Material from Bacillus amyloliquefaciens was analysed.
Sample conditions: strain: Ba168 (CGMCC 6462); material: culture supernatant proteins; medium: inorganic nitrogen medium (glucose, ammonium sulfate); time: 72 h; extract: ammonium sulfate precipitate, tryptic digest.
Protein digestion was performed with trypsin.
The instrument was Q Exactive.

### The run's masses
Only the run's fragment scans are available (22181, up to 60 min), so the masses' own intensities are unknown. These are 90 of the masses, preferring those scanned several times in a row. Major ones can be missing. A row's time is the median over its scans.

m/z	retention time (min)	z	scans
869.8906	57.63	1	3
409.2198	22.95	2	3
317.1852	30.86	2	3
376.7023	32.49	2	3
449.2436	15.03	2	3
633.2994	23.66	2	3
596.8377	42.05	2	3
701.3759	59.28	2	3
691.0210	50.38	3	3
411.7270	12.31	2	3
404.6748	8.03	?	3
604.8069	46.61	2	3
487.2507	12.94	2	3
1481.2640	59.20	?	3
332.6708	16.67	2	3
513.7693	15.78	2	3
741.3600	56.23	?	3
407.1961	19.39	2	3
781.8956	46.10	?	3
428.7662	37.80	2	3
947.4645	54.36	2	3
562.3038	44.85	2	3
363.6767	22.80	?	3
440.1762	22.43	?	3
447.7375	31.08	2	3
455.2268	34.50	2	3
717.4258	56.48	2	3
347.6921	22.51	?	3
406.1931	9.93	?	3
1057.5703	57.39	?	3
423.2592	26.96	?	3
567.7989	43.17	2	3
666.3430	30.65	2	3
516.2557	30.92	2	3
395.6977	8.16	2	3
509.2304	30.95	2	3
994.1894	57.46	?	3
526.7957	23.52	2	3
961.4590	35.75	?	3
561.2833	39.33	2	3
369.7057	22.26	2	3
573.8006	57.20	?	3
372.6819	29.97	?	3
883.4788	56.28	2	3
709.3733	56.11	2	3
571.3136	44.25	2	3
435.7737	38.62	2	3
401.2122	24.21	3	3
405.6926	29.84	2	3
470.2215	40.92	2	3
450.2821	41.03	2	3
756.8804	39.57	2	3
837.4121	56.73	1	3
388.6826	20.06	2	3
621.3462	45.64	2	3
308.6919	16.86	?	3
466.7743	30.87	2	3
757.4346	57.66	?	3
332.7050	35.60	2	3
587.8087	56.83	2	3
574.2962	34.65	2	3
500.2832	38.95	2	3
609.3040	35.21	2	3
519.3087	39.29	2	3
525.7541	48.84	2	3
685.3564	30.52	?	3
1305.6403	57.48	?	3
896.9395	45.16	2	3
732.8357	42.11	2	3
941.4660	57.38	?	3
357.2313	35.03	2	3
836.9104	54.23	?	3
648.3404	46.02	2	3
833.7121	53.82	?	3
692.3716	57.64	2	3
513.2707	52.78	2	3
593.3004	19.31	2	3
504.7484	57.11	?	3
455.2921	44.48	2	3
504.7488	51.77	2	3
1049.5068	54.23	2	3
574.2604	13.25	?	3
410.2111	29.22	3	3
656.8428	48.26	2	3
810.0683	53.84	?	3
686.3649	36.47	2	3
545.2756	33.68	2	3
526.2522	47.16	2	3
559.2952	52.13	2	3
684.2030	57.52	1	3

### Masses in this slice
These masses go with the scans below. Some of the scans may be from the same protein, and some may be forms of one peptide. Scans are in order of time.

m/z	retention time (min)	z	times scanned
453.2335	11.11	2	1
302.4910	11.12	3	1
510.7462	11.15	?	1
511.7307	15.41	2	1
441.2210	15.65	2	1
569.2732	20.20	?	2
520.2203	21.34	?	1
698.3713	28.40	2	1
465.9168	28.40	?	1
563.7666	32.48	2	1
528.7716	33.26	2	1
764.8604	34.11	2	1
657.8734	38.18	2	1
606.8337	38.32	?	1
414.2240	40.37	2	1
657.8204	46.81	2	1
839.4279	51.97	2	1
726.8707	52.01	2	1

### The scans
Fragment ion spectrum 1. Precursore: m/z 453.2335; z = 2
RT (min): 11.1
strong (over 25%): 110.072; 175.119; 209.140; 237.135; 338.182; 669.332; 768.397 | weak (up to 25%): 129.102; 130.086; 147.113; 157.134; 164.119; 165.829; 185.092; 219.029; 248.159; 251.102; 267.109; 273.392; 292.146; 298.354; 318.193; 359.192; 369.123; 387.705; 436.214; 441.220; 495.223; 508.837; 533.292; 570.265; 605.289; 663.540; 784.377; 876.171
Suggested sequence: HVVEHER
How sure: almost certain
Identified fragments: imm(H) 110.072, y5 669.332, a2 209.140, y6 768.397, y1 175.119, b2 237.135, y3 441.220, y4 570.265, b3-H2O 318.193, int EH 267.109, int VEHE 495.223

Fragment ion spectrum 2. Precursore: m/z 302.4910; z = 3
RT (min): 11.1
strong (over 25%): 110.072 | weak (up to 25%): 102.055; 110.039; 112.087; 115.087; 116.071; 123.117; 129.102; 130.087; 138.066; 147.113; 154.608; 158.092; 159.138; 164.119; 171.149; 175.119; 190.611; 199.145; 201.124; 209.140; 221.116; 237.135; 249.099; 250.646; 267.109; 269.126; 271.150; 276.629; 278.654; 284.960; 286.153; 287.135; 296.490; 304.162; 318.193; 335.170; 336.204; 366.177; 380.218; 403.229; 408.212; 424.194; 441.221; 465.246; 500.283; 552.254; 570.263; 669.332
Same neutral mass as scan 1, in a different charge state and at about the same time. The peaks in common include scan 1's b2, y1, y3, y4 and y5.
Suggested sequence: HVVEHER
How sure: almost certain
Identified fragments: imm(H) 110.072, y2 304.162, y1 175.119, a2 209.140, y3 441.221, b2 237.135, b3-H2O 318.193, y4 570.263, imm(E) 102.055, int VV-CO 171.149, y3++ 221.116, b3 336.204, y5 669.332, y4-H2O 552.254, b4 465.246, int EH 267.109, y4-H2O++ 276.629, y2-H2O 286.153, y5++ 335.170, y1-NH3 158.092, y2-NH3 287.135, imm(R-NH3) 112.087, prec-H2O+++ 296.490, int VV 199.145, int EH-H2O 249.099, b6++ 366.177, y3-NH3 424.194

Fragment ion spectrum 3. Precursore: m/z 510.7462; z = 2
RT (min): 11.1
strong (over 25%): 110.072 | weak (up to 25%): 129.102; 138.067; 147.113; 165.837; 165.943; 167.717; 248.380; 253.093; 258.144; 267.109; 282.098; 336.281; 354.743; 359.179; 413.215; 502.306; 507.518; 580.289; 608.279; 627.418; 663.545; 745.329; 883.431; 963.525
Suggested sequence: HDQNLHEK
How sure: almost certain
Identified fragments: imm(H) 110.072, b5 608.279, b2 253.093, y1-H2O 129.102, y2-H2O 258.144, y7 883.431, y1 147.113, int HE 267.109, y3 413.215

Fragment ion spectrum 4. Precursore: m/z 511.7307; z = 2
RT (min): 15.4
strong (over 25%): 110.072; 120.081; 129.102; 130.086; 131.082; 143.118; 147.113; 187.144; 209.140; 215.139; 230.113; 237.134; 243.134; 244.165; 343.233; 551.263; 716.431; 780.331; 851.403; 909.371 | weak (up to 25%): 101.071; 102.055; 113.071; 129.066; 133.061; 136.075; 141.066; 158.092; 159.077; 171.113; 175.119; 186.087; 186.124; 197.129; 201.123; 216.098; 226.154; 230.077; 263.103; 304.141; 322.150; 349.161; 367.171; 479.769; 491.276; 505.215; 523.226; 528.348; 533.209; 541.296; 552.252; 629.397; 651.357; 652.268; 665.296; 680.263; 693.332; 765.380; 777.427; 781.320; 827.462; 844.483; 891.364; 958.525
Suggested sequence: IEDNPSHPN
How sure: almost certain
Identified fragments: imm(H) 110.072, a2 215.139, y2 230.113, y5 551.263, b2 243.134, y7 780.331, y8 909.371, imm(E) 102.055, y6 665.296, int PSH 322.150, int PSH-H2O 304.141, y3 367.171, y1 133.061, y8-H2O 891.364, y3-H2O 349.161

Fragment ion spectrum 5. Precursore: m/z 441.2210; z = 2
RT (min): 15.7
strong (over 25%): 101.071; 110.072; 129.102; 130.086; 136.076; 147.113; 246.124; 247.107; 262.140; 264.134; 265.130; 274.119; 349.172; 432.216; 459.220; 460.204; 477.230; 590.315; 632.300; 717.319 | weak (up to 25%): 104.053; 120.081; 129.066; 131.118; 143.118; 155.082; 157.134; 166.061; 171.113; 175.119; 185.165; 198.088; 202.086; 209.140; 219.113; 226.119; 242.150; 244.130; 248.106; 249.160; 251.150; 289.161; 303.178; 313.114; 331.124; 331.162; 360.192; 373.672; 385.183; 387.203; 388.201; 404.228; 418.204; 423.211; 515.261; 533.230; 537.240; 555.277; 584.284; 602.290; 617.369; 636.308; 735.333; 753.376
Suggested sequence: QYIQSDK
How sure: almost certain
Identified fragments: y4-NH3 460.204, y1-H2O 129.102, y3 349.172, y1 147.113, prec-H2O++ 432.216, y5 590.315, imm(Y) 136.076, y1-NH3 130.086, b2-H2O 274.119, y4 477.230, y4-H2O 459.220, a1 101.071, y2 262.140, a2 264.134, b6-H2O 717.319, b3-H2O 387.203, b4-H2O 515.261, int IQ 242.150, y6 753.376, int QSD 331.124, int QSD-H2O 313.114, y2-H2O 244.130, b6 735.333, y3-H2O 331.162, b5-H2O 602.290

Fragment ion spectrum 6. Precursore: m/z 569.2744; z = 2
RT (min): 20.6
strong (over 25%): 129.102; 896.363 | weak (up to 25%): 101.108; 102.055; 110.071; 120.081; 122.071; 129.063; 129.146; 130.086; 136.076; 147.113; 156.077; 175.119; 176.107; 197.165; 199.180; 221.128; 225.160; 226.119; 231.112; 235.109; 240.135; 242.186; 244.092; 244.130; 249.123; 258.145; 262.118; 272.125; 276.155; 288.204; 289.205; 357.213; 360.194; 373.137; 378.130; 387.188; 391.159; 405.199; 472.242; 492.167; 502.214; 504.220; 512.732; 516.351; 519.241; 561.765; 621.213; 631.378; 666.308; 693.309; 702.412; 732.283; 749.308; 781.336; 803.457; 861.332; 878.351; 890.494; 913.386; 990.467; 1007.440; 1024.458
Suggested sequence: IKDDFNEEK
How sure: almost certain
Identified fragments: y1-H2O 129.102, y7 896.363, y8++ 512.732, imm(F) 120.081, y8 1024.458, y5 666.308, y6 781.336, y1 147.113, y2 276.155, y2-H2O 258.145, y8-NH3++ 504.220, y1-NH3 130.086, y4 519.241, y7-H2O 878.351, y3-H2O 387.188, b2 242.186, int NE 244.092, imm(E) 102.055, y3 405.199, int DDF 378.130, b3 357.213, b2-NH3 225.160, int FNE 391.159, y4-NH3 502.214, int KD 244.130, y8-NH3 1007.440, b4 472.242, int NEE 373.137, int FN 262.118, imm(K) 101.108

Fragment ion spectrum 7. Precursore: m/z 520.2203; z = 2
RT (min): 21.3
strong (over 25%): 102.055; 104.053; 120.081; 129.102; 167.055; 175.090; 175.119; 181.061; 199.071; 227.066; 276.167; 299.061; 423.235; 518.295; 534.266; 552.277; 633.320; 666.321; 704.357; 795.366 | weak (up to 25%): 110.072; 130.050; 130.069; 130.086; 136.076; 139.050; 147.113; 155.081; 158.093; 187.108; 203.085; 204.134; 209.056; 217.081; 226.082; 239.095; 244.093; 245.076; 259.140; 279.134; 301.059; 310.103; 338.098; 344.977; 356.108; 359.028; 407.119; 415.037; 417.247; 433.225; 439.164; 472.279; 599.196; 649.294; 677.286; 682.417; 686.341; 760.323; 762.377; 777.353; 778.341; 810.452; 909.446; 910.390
Suggested sequence: EDENEFTR
How sure: almost certain
Identified fragments: y3 423.235, y1 175.119, y5 666.321, a1 102.055, y2 276.167, b2-H2O 227.066, y6 795.366, y4 552.277, imm(F) 120.081, y4-H2O 534.266, a2 217.081, b2 245.076, int EN-H2O 226.082, y5-NH3 649.294, y7 910.390, y6-NH3 778.341, y6-H2O 777.353, int EN 244.093, y2-NH3 259.140, y1-NH3 158.093, b3-H2O 356.108, b5-H2O 599.196

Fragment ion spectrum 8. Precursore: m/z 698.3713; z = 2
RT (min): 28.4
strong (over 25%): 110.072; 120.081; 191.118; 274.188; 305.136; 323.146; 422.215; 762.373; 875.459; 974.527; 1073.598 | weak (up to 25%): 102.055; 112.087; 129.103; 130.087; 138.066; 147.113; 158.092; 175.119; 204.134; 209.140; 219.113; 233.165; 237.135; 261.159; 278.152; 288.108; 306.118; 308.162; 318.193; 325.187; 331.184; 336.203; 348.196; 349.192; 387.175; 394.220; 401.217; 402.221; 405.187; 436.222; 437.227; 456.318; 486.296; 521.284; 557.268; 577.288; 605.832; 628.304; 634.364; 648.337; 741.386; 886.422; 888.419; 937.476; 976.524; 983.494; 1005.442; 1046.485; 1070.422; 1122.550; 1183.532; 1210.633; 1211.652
Suggested sequence: GQHVVINASTDVR
How sure: almost certain
Identified fragments: y9 974.527, b3 323.146, y2 274.188, y8 875.459, imm(H) 110.072, y10 1073.598, b4 422.215, b3-H2O 305.136, y7 762.373, b5 521.284, int HV 237.135, int HV-CO 209.140, y1 175.119, a4 394.220, y11++ 605.832, y6 648.337, b6 634.364, int HVV 336.203, b4-NH3 405.187, b3-NH3 306.118, a2 158.092, imm(R-NH3) 112.087, b11 1122.550

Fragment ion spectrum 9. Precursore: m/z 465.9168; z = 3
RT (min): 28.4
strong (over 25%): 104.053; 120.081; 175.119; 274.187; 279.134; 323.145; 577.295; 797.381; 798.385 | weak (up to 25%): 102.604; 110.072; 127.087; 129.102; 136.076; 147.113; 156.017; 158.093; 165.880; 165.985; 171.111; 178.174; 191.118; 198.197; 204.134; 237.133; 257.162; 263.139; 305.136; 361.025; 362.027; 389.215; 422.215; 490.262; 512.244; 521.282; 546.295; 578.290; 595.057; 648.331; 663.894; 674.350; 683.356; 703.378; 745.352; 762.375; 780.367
Same neutral mass as scan 8, at another charge and at about the same time. Recurring here: scan 8's b3, b4, b5, y1, y2, y6 and y7.
Suggested sequence: GQHVVINASTDVR
How sure: almost certain
Identified fragments: y2 274.187, y5 577.295, b3 323.145, y1 175.119, b5 521.282, b4 422.215, imm(H) 110.072, y4 490.262, y3 389.215, y6 648.331, y7 762.375, y2-NH3 257.162, a2 158.093, y7-NH3 745.352, b3-H2O 305.136, int HV 237.133

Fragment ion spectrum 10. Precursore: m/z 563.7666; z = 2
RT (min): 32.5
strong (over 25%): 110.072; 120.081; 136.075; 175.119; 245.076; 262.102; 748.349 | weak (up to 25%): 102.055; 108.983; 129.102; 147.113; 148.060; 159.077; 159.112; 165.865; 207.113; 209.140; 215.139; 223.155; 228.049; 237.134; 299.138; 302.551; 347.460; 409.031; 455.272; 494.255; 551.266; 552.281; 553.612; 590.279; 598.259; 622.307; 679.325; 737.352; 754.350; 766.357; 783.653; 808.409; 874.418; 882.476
Suggested sequence: HVWAGAGSVNE
How sure: almost certain
Identified fragments: imm(H) 110.072, b8-H2O 748.349, y2-NH3 245.076, y2 262.102, b5 551.266, b2 237.134, y1 148.060, a2 209.140, b8 766.357, imm(E) 102.055, b7 679.325, b6 622.307, b4 494.255

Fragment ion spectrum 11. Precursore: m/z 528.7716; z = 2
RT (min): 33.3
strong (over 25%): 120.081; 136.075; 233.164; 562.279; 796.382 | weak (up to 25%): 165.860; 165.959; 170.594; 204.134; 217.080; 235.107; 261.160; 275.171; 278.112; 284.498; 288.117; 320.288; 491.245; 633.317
Suggested sequence: FIYAASEAGK
How sure: almost certain
Identified fragments: imm(F) 120.081, a2 233.164, y8 796.382, imm(Y) 136.075, y6 562.279, y7 633.317, y3 275.171, b2 261.160, int ASE 288.117, y5 491.245, y2 204.134, int YA 235.107, int SE 217.080

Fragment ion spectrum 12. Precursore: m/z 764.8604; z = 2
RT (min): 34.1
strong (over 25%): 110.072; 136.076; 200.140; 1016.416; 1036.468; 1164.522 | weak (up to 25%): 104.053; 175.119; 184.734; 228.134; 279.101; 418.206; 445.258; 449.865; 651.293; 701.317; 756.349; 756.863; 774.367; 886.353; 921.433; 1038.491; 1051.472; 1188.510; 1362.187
Suggested sequence: QVHQDFGLADNER
How sure: almost certain
Identified fragments: imm(H) 110.072, y9 1036.468, a2 200.140, y10 1164.522, y8 921.433, y1 175.119, y7 774.367, b2 228.134, y3 418.206, prec-NH3++ 756.349, y11++ 651.293

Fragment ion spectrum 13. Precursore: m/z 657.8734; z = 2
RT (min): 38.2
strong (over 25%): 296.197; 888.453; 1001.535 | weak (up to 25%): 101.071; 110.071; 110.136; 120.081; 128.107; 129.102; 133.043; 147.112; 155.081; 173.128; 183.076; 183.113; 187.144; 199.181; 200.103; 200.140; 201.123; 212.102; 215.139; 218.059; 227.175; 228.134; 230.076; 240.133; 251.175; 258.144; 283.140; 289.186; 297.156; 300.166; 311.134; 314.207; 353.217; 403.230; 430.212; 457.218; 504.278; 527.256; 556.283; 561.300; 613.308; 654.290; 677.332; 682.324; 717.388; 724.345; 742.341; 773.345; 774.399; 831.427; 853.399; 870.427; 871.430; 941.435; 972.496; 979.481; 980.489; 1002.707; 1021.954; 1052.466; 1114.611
Suggested sequence: VTIIGGGGVGTNAAK
How sure: almost certain
Identified fragments: y11 888.453, b3-H2O 296.197, y12 1001.535, b2-H2O 183.113, b2 201.123, y6 561.300, y10 831.427, y2-H2O 200.140, int II-CO 199.181, a2 173.128, y4 403.230, b3 314.207, int TI-CO 187.144, y1-H2O 129.102, y11-NH3 871.430, y8 717.388, y13 1114.611, int TI 215.139, int IGG 228.134, y1 147.112, int VGT 258.144, y3 289.186, int II 227.175, y5 504.278, int VGT-H2O 240.133

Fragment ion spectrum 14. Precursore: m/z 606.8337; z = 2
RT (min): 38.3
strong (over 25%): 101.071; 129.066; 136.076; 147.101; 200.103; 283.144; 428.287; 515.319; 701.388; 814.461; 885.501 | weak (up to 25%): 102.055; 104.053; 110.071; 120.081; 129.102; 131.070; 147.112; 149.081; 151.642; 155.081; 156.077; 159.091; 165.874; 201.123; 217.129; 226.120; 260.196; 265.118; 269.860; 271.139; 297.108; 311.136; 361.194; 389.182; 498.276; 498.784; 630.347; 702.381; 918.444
Suggested sequence: GAAQAIADSPALK
How sure: almost certain
Identified fragments: b3 200.103, y7 701.388, y9 885.501, y8 814.461, a2 101.071, b2 129.066, y4 428.287, y5 515.319, b4-NH3 311.136, y1 147.112, y6 630.347, y1-H2O 129.102, int AAQ 271.139, y2 260.196, y10-H2O++ 498.276

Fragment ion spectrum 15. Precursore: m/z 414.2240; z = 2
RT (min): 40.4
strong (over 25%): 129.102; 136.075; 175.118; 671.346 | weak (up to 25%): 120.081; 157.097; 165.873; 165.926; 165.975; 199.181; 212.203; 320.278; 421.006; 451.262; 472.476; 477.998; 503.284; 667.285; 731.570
Suggested sequence: GVGYYLR
How sure: more likely than not
Identified fragments: a2 129.102, y5 671.346, imm(Y) 136.075, y1 175.118, b2 157.097, y3 451.262

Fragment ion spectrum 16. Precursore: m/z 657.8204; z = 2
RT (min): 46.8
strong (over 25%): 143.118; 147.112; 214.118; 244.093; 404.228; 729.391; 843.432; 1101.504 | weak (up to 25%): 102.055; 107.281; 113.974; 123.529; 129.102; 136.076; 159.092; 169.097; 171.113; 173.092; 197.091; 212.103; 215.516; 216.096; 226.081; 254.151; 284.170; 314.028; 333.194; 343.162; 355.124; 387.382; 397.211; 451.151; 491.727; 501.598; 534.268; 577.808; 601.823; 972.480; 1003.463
Suggested sequence: VNEENPVEAWK
How sure: almost certain
Identified fragments: y6 729.391, b2 214.118, y9 1101.504, y1 147.112, y7 843.432, int NE 244.093, y3 404.228, y1-H2O 129.102, y8 972.480, y2 333.194, b2-NH3 197.091, int PVEA 397.211, b3 343.162, imm(E) 102.055, int NE-CO 216.096, imm(W) 159.092, int NE-H2O 226.081, int NP 212.103

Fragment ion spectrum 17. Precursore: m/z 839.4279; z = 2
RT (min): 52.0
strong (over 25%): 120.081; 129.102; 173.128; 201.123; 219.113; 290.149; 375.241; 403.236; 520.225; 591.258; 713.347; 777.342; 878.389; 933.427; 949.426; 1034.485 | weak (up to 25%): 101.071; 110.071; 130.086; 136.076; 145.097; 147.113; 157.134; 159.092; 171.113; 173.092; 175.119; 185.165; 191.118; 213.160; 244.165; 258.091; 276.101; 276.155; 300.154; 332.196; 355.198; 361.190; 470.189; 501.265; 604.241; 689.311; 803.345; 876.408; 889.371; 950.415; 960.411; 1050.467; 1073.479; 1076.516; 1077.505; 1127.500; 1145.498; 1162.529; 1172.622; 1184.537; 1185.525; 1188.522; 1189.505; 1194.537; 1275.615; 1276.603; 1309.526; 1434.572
Suggested sequence: FAAIIQTGYPDEQPK
How sure: almost certain
Identified fragments: b3 290.149, b2 219.113, y6 713.347, y1-H2O 129.102, y9 1034.485, y8 933.427, imm(F) 120.081, a4 375.241, b4 403.236, y11 1275.615, int PDEQ 470.189, imm(Y) 136.076, y10-NH3 1145.498, y2 244.165, y10 1162.529, y1 147.113, y4 501.265, imm(Q) 101.071, a2 191.118, y1-NH3 130.086, y7 876.408, y3-NH3 355.198

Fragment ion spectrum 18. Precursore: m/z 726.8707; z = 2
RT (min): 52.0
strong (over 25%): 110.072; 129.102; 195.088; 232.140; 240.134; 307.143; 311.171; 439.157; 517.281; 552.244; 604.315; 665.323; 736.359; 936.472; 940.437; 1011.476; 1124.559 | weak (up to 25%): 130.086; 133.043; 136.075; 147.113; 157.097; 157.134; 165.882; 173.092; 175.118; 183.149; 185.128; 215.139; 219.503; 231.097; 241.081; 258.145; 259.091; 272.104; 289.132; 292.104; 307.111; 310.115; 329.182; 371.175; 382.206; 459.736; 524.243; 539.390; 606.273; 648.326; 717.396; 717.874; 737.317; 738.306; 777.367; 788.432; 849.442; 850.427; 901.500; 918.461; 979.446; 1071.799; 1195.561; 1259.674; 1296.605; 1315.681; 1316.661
Suggested sequence: GVTAIAYETVTDGR
How sure: almost certain
Identified fragments: y9 1011.476, y8 940.437, y10 1124.559, y2 232.140, b4-H2O 311.171, b3-H2O 240.134, a2 129.102, imm(Y) 136.075, y7 777.367, b4 329.182, b3 258.145, y6 648.326, b2 157.097, y1 175.118

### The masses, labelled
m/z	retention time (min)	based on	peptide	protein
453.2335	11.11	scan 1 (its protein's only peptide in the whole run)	HVVEHER	Tetraprenyl-beta-curcumene synthase (A0AAP7N4X1) (rests on one peptide)
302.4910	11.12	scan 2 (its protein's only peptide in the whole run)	HVVEHER	Tetraprenyl-beta-curcumene synthase (A0AAP7N4X1) (rests on one peptide)
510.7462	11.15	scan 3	HDQNLHEK	Aminopeptidase (A0AAP4DIY1)
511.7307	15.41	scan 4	IEDNPSHPN	walR
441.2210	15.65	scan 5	QYIQSDK	Aminopeptidase (A0AAP4DIY1)
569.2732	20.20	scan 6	IKDDFNEEK	Putative NAD(P)H nitroreductase (A0AAP7N4W1)
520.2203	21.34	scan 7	EDENEFTR	Putative NAD(P)H nitroreductase (A0AAP7N4W1)
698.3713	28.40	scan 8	GQHVVINASTDVR	Aminopeptidase (A0AAP4DIY1)
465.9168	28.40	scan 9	GQHVVINASTDVR	Aminopeptidase (A0AAP4DIY1)
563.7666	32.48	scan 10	HVWAGAGSVNE	Aminopeptidase (A0AAP4DIY1)
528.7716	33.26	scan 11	FIYAASEAGK	Putative NAD(P)H nitroreductase (A0AAP7N4W1)
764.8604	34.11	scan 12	QVHQDFGLADNER	Putative NAD(P)H nitroreductase (A0AAP7N4W1)
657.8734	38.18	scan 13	VTIIGGGGVGTNAAK	ald
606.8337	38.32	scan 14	GAAQAIADSPALK	ald
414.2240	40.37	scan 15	GVGYYLR (uncertain)	walR, if the peptide is right
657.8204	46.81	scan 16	VNEENPVEAWK	Aminopeptidase (A0AAP4DIY1)
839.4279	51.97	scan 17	FAAIIQTGYPDEQPK	Putative NAD(P)H nitroreductase (A0AAP7N4W1)
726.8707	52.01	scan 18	GVTAIAYETVTDGR	ald

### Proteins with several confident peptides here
- Scans 3, 5, 8, 9, 10 and 16: 5 peptides of Aminopeptidase (PV946_09220, A0AAP4DIY1). These scans cover residues 25-37, 133-139, 179-189, 191-198 and 227-237 of its 410 residues.
- Scans 6, 7, 11, 12 and 17: 5 peptides of Putative NAD(P)H nitroreductase (BKP66_18585, A0AAP7N4W1). These scans cover residues 57-66, 80-88, 109-116 and 153-180 of its 194 residues.
- Scans 13, 14 and 18: 3 peptides of Alanine dehydrogenase (ald, A0A9Q3QK68). These scans cover residues 110-123, 169-183 and 327-339 of its 376 residues.